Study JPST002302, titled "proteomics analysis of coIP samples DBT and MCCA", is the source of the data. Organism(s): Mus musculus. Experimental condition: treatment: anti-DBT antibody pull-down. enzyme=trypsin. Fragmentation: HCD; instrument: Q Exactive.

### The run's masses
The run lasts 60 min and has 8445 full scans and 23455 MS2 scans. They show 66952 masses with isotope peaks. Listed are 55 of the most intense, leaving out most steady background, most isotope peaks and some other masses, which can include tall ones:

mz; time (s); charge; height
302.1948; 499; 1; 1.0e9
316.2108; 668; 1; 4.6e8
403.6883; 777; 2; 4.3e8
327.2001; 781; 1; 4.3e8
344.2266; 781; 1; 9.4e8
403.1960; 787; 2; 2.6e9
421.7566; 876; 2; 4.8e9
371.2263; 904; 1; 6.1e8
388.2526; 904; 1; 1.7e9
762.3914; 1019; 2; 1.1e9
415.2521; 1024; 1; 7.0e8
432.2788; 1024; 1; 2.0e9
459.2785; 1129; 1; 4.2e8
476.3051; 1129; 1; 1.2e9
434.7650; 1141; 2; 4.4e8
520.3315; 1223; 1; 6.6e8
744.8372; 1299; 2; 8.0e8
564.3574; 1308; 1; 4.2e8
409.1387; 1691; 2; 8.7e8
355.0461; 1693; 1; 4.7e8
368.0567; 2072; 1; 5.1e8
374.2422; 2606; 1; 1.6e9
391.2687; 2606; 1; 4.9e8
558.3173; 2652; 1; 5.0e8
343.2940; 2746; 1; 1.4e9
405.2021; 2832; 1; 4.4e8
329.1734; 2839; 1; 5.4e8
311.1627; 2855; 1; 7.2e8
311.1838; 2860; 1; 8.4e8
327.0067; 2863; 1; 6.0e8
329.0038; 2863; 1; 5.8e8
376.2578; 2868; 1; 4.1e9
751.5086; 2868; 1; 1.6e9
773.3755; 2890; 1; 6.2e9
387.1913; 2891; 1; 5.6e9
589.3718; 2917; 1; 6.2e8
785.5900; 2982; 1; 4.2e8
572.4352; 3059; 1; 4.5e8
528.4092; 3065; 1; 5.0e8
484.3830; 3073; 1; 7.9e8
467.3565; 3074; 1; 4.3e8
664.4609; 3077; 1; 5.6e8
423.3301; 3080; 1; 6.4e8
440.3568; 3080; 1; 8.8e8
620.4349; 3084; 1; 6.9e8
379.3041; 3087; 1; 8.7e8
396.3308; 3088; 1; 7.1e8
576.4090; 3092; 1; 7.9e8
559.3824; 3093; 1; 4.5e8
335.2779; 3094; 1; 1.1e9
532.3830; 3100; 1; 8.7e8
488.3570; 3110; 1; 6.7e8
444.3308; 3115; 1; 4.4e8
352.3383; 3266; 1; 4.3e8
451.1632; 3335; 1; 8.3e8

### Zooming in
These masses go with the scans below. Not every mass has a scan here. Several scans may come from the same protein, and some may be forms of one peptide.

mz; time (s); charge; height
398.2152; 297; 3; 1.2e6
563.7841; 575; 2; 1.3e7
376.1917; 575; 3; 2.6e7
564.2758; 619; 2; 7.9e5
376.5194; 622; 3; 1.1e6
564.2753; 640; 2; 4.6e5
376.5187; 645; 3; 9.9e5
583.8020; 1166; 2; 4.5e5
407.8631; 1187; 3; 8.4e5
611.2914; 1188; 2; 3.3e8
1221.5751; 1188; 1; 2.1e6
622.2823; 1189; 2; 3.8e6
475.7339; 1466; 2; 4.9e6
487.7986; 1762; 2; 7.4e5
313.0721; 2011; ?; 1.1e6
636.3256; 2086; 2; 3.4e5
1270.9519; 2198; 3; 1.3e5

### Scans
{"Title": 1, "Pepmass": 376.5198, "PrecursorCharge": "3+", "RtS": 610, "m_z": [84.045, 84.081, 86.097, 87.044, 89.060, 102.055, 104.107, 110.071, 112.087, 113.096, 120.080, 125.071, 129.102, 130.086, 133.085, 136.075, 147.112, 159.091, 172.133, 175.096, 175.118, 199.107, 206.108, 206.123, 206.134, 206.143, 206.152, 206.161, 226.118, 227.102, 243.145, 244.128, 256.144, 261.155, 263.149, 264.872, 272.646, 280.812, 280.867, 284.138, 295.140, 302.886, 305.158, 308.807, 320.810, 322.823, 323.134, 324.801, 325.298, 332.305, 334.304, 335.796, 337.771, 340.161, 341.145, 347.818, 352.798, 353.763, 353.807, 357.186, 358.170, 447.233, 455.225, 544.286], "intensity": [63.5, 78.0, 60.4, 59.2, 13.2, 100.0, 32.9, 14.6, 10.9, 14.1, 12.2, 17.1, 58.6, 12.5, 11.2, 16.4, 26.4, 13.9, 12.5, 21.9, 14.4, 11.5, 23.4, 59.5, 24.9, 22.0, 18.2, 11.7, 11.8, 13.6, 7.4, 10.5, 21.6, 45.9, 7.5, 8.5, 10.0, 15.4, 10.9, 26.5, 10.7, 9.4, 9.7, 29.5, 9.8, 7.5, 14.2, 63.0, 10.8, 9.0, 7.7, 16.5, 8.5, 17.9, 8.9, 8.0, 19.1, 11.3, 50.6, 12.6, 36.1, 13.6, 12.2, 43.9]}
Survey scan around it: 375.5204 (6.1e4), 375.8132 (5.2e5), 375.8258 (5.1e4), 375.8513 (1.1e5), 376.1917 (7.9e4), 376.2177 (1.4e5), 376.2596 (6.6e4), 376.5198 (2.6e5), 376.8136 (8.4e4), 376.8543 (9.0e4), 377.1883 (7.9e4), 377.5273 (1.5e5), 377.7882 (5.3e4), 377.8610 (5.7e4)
Top hit: KNN(+0.98)PEPWNK [0.60]; or KN(+0.98)NPEPWNK [0.35]
These differ only in where the modification sits.
Protein: Cytochrome c oxidase subunit NDUFA4 (Ndufa4, Q62425)
Peaks accounted for (best match): imm. E-H2O (84.045) | imm. K-NH3 (84.081) | imm. E (102.055) | y1-H2O+ (129.102) | y1-NH3+ (130.086) | y1+ (147.112) | imm. W (159.091) | b2-NH3+ (226.118) | b2+ (243.145) | y2-NH3+ (244.128) | y2+ (261.155) | y4++ (272.646) | b3-H2O+ (340.161) | b3-NH3+ (341.145) | b3+ (358.170) | y3+ (447.233) | b4+ (455.225) | y4+ (544.286)

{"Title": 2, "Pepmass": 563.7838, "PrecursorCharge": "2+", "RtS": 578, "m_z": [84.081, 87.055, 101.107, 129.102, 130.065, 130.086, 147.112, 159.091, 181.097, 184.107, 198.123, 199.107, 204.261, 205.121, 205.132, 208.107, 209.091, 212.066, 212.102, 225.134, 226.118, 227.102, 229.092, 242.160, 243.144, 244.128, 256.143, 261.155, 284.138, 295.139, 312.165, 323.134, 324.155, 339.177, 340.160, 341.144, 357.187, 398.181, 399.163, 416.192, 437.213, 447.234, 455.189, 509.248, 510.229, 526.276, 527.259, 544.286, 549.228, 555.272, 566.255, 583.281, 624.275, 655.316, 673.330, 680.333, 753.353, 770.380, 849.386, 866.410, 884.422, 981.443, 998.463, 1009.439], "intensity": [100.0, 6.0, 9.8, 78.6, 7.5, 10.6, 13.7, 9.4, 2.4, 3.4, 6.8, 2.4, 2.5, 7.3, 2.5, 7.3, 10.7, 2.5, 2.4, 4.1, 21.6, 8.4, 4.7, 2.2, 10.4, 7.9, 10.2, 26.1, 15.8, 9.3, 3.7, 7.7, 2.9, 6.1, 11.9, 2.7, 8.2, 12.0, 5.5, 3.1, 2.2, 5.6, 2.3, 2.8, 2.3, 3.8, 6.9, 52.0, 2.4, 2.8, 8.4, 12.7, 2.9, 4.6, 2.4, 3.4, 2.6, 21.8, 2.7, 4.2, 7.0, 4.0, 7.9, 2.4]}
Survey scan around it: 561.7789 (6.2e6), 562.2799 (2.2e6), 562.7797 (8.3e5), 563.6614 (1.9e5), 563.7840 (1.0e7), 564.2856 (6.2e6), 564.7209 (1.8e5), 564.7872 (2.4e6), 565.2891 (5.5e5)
Top hit: KNNPEPWNK [0.99]
Protein: Cytochrome c oxidase subunit NDUFA4 (Ndufa4, Q62425)
Peaks accounted for: imm. K-NH3 (84.081) | imm. N (87.055) | a1+ (101.107) | y1-H2O+ (129.102) | y1-NH3+ (130.086) | y1+ (147.112) | imm. W (159.091) | internal-NP-CO (184.107) | internal-PE-CO (199.107) | internal-PE-H2O (209.091) | internal-NP (212.102) | b2-H2O+ (225.134) | b2-NH3+ (226.118) | internal-PE (227.102) | internal-NN (229.092) | b2+ (243.144) | y2-NH3+ (244.128) | internal-PW-CO (256.143) | y2+ (261.155) | internal-PW (284.138) | internal-NPE-H2O (323.134) | internal-PEP (324.155) | b3-H2O+ (339.177) | b3-NH3+ (340.160) | internal-NPE (341.144) | b3+ (357.187) | internal-PWN (398.181) | b4-NH3+ (437.213) | y3+ (447.234) | internal-NNPE (455.189) | internal-PEPW (510.229) | y4-H2O+ (526.276) | y4-NH3+ (527.259) | y4+ (544.286) | precursor-NH3++ (555.272) | b5-NH3+ (566.255) | b5+ (583.281) | internal-PEPWN (624.275) | y5-H2O+ (655.316) | y5+ (673.330) | b6+ (680.333) | y6-NH3+ (753.353) | y6+ (770.380) | b7-NH3+ (849.386) | b7+ (866.410) | y7+ (884.422) | y8-NH3+ (981.443) | y8+ (998.463)

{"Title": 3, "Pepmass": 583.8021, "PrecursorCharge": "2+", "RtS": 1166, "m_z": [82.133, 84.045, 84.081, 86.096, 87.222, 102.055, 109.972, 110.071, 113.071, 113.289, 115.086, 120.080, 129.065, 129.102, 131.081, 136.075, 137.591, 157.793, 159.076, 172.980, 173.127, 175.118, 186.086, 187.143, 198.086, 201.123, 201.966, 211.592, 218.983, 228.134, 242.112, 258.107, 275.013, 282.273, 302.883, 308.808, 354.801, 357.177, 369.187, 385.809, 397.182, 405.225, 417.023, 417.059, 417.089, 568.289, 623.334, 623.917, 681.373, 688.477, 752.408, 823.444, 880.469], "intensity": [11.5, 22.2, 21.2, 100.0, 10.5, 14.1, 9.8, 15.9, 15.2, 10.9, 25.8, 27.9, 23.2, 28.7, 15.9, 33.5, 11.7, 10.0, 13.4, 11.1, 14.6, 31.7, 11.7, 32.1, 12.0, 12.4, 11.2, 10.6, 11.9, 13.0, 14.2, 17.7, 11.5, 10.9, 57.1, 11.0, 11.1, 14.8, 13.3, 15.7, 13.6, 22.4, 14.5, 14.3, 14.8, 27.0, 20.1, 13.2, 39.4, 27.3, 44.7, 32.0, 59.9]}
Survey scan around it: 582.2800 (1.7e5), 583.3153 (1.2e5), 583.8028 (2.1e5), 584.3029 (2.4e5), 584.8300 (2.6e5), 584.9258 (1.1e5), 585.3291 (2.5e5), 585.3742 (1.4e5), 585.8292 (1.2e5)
Top hit: AGGTGAALYVMR [0.99]
Protein: Cytochrome c oxidase subunit NDUFA4 (Ndufa4, Q62425)
Peaks accounted for: imm. L/I (86.096) | b2+ (129.065) | imm. Y (136.075) | y1+ (175.118) | b3+ (186.086) | b6-H2O+ (397.182) | y3+ (405.225) | y4+ (568.289) | y5+ (681.373) | y6+ (752.408) | y7+ (823.444) | y8+ (880.469)

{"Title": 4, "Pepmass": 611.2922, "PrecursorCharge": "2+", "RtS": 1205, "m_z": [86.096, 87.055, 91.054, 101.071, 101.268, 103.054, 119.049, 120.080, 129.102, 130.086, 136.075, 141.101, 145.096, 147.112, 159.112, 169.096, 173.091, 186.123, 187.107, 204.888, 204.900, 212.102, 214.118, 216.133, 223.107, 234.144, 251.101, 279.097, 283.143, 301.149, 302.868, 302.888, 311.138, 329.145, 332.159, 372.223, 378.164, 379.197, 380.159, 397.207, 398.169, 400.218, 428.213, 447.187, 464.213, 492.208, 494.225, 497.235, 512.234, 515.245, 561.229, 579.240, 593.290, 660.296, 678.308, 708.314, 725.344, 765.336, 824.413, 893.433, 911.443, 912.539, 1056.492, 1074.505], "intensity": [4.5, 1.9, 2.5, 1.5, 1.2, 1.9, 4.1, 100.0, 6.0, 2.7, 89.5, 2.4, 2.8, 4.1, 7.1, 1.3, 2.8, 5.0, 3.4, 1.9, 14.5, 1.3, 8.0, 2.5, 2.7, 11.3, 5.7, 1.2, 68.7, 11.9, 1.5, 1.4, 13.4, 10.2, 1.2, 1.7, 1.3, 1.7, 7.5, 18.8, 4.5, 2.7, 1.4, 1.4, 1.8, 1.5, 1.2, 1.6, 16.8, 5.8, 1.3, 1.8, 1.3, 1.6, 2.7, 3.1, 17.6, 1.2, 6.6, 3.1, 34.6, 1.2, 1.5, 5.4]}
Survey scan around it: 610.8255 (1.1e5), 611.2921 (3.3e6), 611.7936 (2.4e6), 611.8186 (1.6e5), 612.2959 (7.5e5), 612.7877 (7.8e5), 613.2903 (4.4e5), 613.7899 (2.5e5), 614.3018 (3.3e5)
Top hit: FYSVNVDYSK [0.99]
Protein: Cytochrome c oxidase subunit NDUFA4 (Ndufa4, Q62425)
Peaks accounted for: imm. N (87.055) | imm. F (120.080) | y1-H2O+ (129.102) | y1-NH3+ (130.086) | imm. Y (136.075) | y1+ (147.112) | internal-SV-CO (159.112) | internal-SV-H2O (169.096) | internal-VN-CO (186.123) | internal-SV (187.107) | internal-VN (214.118) | y2-H2O+ (216.133) | internal-YS-CO (223.107) | y2+ (234.144) | internal-YS (251.101) | internal-DY (279.097) | a2+ (283.143) | internal-SVN (301.149) | b2+ (311.138) | internal-NVD (329.145) | internal-VDY (378.164) | y3-H2O+ (379.197) | b3-H2O+ (380.159) | y3+ (397.207) | b3+ (398.169) | internal-SVNV (400.218) | internal-VNVD (428.213) | internal-YSVN (464.213) | internal-NVDY (492.208) | y4-H2O+ (494.225) | b4+ (497.235) | y4+ (512.234) | y5-H2O+ (593.290) | y6-NH3+ (708.314) | y6+ (725.344) | y7+ (824.413) | y8-H2O+ (893.433) | y8+ (911.443) | y9-H2O+ (1056.492) | y9+ (1074.505)

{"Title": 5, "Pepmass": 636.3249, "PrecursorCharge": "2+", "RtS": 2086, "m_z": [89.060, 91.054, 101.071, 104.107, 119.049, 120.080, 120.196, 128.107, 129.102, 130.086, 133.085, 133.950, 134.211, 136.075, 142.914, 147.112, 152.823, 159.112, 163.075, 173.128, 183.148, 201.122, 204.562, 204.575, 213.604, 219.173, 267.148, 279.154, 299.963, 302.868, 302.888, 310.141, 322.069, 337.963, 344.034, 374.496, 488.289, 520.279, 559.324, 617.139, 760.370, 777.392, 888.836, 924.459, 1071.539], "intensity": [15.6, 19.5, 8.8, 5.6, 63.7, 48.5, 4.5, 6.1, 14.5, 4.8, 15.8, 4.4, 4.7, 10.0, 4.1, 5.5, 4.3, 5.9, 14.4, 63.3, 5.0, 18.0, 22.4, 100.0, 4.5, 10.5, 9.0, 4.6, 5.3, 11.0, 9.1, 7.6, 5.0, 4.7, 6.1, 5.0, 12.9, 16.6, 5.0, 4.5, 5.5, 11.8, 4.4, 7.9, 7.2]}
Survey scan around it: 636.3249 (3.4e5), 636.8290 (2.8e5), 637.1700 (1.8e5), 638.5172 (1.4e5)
Top hit: TVFFW(+31.99)APIMK [0.60]; or TVFFWAPIM(+31.99)K [0.30]
These differ only in where the modification sits.
Protein: Mitochondrial pyruvate carrier 2 (Mpc2, Q9D023)
Peaks accounted for (best match): imm. F (120.080) | y1-H2O+ (129.102) | y1-NH3+ (130.086) | y1+ (147.112) | a2+ (173.128) | b2+ (201.122) | y4+ (488.289) | y5+ (559.324) | y6-NH3+ (760.370) | y6+ (777.392) | y7+ (924.459) | y8+ (1071.539)

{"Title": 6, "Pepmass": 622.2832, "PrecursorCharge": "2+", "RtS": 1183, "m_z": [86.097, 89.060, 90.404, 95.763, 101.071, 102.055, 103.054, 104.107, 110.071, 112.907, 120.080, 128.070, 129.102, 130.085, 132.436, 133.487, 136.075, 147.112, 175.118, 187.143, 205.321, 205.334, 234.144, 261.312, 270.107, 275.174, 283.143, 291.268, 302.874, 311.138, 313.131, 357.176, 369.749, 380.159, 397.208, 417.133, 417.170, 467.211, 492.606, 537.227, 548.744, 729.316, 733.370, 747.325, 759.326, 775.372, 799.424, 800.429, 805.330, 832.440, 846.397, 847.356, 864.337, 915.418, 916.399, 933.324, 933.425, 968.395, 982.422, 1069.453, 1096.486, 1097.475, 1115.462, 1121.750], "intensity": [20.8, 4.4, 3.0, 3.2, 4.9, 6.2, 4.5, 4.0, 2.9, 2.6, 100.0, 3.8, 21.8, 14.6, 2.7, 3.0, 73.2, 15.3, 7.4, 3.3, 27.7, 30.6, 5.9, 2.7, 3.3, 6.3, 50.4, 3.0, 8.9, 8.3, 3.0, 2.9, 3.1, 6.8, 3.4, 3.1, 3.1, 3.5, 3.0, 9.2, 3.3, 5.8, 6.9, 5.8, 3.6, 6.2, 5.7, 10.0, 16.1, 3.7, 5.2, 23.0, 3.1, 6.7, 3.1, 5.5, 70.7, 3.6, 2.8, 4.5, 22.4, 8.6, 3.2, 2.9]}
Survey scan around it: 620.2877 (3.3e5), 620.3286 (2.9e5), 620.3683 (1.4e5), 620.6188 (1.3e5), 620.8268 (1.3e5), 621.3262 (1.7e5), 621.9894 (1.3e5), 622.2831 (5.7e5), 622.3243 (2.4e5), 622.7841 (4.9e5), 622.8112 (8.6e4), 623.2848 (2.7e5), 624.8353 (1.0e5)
Relative to scan 4, this peptide measures about 21.98 Da heavier. The peaks in common include scan 4's b2+, y1+, y2+ and y3+. Shifted by that mass: that scan's y6+ to 747.325, y7+ to 846.397, y8+ to 933.425, y9+ to 1096.486.
Top hit: FYSVNVDYSK + a sodium ion in place of a proton (+21.982 Da) (site open) [0.90]
Protein: Cytochrome c oxidase subunit NDUFA4 (Ndufa4, Q62425)
Peaks accounted for: imm. F (120.080) | y1-H2O+ (129.102) | y1-NH3+ (130.085) | imm. Y (136.075) | y1+ (147.112) | y2+ (234.144) | a2+ (283.143) | b2+ (311.138) | b3-H2O+ (380.159) | y3+ (397.208) | y8++ (467.211) | y9++ (548.744) | y6-H2O+ (729.316) | y6+ (747.325) | y7+ (846.397) | b7+ (847.356) | y8-H2O+ (915.418) | y8-NH3+ (916.399) | y8+ (933.425) | y9+ (1096.486)

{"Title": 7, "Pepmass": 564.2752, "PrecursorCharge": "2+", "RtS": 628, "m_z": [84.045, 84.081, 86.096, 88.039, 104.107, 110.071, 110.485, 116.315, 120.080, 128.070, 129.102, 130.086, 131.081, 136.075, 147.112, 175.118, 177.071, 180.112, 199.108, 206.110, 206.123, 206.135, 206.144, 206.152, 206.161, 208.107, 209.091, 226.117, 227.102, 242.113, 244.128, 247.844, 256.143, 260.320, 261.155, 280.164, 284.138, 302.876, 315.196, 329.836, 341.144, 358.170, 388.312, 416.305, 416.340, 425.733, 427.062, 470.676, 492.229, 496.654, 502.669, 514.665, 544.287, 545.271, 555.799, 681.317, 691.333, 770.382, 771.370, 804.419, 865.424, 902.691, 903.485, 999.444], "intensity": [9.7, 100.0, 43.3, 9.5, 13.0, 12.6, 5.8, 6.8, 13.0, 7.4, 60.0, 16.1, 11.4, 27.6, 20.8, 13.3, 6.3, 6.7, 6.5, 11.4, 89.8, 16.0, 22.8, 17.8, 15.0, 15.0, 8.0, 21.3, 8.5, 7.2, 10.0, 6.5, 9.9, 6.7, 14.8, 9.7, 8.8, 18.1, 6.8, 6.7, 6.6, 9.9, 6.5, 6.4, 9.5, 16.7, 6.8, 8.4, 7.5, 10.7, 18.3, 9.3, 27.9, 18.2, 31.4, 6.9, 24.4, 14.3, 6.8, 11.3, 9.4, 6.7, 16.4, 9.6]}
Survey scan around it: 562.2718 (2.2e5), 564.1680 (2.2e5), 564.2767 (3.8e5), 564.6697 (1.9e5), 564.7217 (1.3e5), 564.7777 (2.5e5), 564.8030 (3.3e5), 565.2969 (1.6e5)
Against scan 2, the neutral mass is about 0.98 Da heavier. Recurring here: scan 2's y1+, y2+, y4+ and y6+. Moved by the same mass: that scan's b2+ to 244.128, b3+ to 358.170, b6+ to 681.317, y8+ to 999.444.
Top hit: KN(+0.98)NPEPWNK [0.90]; or KNN(+0.98)PEPWNK [0.05]
These differ only in where the modification sits.
Protein: Cytochrome c oxidase subunit NDUFA4 (Ndufa4, Q62425)
Peaks accounted for (best match): imm. E-H2O (84.045) | imm. K-NH3 (84.081) | y1-H2O+ (129.102) | y1-NH3+ (130.086) | y1+ (147.112) | b2-H2O+ (226.117) | b2-NH3+ (227.102) | b2+ (244.128) | y2+ (261.155) | b3-NH3+ (341.144) | b3+ (358.170) | y4+ (544.287) | b6+ (681.317) | y6+ (770.382) | y8+ (999.444)

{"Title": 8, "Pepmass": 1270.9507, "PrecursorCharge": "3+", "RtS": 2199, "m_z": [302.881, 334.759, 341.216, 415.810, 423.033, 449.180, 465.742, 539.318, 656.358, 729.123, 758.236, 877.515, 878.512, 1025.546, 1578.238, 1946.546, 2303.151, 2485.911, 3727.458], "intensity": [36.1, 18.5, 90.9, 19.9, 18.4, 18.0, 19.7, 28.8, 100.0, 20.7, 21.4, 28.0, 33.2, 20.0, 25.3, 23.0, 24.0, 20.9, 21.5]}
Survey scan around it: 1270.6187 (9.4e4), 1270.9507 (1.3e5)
Top hit: KAEEVVPPAMYQFSQYVC(+57.02)QQTGLEM(+15.99)PQLPTPPK with an M+3 precursor [0.25]; or KAEEVVPPAM(+15.99)YQFSQYVC(+57.02)QQTGLEMPQLPTPPK with an M+3 precursor [0.25]
These differ only in where the modification sits.
Protein: MICOS complex subunit MIC13 (Micos13, Q8R404), if the peptide is right
Peaks accounted for (best match): y3+ (341.216) | y5+ (539.318) | b6+ (656.358) | y8+ (877.515) | y8+ isotope (878.512)

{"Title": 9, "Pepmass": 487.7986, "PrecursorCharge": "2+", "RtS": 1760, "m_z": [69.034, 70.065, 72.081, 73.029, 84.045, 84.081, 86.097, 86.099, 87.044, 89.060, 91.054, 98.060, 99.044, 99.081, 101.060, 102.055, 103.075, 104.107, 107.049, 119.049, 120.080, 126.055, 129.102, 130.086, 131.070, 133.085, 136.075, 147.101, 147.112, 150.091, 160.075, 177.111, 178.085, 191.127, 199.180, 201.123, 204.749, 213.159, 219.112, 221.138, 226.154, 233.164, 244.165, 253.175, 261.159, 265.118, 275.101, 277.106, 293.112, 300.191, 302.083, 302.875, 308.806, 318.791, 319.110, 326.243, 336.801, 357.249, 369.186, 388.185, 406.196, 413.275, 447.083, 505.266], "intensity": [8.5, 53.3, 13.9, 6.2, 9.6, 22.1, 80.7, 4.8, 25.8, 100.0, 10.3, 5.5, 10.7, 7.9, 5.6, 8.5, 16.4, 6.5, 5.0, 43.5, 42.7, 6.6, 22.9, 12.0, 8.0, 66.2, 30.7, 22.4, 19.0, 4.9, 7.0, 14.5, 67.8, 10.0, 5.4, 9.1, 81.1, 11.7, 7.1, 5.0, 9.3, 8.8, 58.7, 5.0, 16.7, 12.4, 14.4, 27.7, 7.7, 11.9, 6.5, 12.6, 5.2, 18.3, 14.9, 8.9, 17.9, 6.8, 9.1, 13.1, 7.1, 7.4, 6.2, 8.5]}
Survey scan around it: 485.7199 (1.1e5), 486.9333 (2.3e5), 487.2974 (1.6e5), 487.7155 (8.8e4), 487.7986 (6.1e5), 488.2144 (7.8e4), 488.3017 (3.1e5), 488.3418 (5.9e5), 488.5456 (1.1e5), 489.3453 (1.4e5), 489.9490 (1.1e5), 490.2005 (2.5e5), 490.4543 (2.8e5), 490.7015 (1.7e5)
Top hit: (+42.01)-YSLVIIPK [0.85]
Protein: Mitochondrial pyruvate carrier 2 (Mpc2, Q9D023)
Peaks accounted for: imm. P (70.065) | imm. V (72.081) | imm. K-NH3 (84.081) | imm. L/I (86.097) | y1-H2O+ (129.102) | y1-NH3+ (130.086) | imm. Y (136.075) | y1+ (147.112) | a1+ (178.085) | y2-H2O+ (226.154) | y2+ (244.165) | a2+ (265.118) | b2-H2O+ (275.101) | b2+ (293.112) | internal-SLV (300.191) | internal-LVI (326.243) | y3+ (357.249) | b3-H2O+ (388.185) | b3+ (406.196) | internal-SLVI (413.275) | b4+ (505.266)

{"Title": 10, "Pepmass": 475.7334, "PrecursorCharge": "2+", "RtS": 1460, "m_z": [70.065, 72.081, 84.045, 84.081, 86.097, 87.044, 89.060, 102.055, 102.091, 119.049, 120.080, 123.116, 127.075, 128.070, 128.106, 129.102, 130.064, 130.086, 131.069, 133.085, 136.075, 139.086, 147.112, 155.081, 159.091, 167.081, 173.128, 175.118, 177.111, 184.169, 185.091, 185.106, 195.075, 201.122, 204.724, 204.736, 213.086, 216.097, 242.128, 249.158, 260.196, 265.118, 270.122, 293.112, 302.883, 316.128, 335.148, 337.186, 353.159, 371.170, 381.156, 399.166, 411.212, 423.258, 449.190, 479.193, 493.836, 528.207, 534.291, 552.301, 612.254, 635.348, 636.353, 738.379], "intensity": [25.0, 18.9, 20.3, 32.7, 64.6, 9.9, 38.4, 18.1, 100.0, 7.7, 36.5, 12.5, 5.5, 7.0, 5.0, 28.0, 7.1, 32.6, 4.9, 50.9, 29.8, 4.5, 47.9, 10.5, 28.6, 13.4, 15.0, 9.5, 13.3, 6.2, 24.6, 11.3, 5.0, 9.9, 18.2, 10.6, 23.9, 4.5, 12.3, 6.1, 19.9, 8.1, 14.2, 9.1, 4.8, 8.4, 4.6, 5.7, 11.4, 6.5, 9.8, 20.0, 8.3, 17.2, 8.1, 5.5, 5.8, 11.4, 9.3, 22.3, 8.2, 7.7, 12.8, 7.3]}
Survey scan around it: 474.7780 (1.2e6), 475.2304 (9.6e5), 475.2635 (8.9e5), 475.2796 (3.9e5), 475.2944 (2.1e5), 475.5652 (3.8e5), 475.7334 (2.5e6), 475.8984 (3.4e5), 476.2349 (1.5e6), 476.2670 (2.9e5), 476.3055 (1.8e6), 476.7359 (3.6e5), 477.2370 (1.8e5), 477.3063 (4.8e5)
Top hit: (+26.02)-EGWEYLK [0.80]
Protein: MICOS complex subunit MIC13 (Micos13, Q8R404), if the peptide is right
Peaks accounted for: imm. E-H2O (84.045) | imm. K-NH3 (84.081) | imm. L/I (86.097) | imm. E (102.055) | a1+ (128.070) | y1-H2O+ (129.102) | y1-NH3+ (130.086) | imm. Y (136.075) | y1+ (147.112) | imm. W (159.091) | a2+ (185.091) | b2-H2O+ (195.075) | b2+ (213.086) | y2+ (260.196) | a3+ (371.170) | b3-H2O+ (381.156) | b3+ (399.166) | y3+ (423.258) | internal-WEY (479.193) | b4+ (528.207) | y4-H2O+ (534.291) | y4+ (552.301) | y5+ (738.379)

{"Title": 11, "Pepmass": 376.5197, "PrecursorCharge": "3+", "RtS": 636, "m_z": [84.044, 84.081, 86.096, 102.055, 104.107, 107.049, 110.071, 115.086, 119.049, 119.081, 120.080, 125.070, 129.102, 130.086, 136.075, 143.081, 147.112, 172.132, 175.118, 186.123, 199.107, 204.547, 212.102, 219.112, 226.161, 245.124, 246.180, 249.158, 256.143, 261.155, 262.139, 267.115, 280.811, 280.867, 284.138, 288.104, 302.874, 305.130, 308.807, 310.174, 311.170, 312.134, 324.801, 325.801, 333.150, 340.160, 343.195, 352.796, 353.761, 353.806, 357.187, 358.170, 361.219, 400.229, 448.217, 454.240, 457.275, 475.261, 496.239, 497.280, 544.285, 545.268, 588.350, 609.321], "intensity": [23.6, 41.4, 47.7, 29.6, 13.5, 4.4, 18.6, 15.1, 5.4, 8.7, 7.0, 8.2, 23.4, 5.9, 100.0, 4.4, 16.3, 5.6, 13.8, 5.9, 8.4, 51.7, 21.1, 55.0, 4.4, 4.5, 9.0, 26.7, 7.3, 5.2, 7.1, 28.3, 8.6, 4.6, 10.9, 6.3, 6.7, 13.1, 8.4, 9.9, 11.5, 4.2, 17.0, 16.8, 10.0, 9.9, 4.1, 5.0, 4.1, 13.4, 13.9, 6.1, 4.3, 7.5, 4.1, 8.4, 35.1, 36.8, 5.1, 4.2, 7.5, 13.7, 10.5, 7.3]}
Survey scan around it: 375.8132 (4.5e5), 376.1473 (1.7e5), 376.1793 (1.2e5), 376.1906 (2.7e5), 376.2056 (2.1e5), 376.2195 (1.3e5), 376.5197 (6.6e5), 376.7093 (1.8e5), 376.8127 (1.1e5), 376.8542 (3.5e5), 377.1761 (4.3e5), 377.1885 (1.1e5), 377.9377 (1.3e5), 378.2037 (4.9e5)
Relative to scan 2, this peptide measures about 0.98 Da heavier. Recurring here: scan 2's b3+ and y1+. Shifted by that mass: that scan's y2+ to 262.139, y3+ to 448.217, y4+ to 545.268.
Top hit: KNNPEPWN(+0.98)K [0.90]
Protein: Cytochrome c oxidase subunit NDUFA4 (Ndufa4, Q62425)
Peaks accounted for: imm. E-H2O (84.044) | imm. K-NH3 (84.081) | imm. E (102.055) | y1-H2O+ (129.102) | y1-NH3+ (130.086) | y1+ (147.112) | b4-NH3++ (219.112) | y2+ (262.139) | b3-NH3+ (340.160) | b3+ (357.187) | y3+ (448.217) | b4+ (454.240) | y4+ (545.268)

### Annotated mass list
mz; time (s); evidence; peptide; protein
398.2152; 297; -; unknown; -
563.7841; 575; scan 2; KNNPEPWNK; Ndufa4
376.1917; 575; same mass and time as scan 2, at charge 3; KNNPEPWNK; Ndufa4
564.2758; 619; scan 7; KN(+0.98)NPEPWNK (site uncertain); Ndufa4
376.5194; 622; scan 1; KNN(+0.98)PEPWNK (site uncertain); Ndufa4
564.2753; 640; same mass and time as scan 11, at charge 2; KNNPEPWN(+0.98)K; Ndufa4
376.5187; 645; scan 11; KNNPEPWN(+0.98)K; Ndufa4
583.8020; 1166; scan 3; AGGTGAALYVMR; Ndufa4
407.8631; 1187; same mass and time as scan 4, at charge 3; FYSVNVDYSK; Ndufa4
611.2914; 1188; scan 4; FYSVNVDYSK; Ndufa4
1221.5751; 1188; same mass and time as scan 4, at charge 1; FYSVNVDYSK; Ndufa4
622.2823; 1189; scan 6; FYSVNVDYSK plus a sodium ion in place of a proton (+21.982 Da), site not determined; Ndufa4
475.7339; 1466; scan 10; (+26.02)-EGWEYLK (uncertain); Micos13, if the peptide is right
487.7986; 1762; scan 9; (+42.01)-YSLVIIPK; Mpc2
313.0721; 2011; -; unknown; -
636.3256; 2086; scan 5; TVFFW(+31.99)APIMK (site uncertain); Mpc2
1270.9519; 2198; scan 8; KAEEVVPPAMYQFSQYVC(+57.02)QQTGLEM(+15.99)PQLPTPPK with an M+3 precursor (only a guess); Micos13, if the peptide is right

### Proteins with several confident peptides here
- Scans 1, 2, 3, 4, 6, 7 and 11: 3 peptides of Cytochrome c oxidase subunit NDUFA4 (Ndufa4, Q62425). These scans cover residues 24-35, 48-56 and 65-74 of its 82 residues.
- Scans 5 and 9: 2 peptides of Mitochondrial pyruvate carrier 2 (Mpc2, Q9D023). These scans cover residues 40-49 and 85-92 of its 127 residues.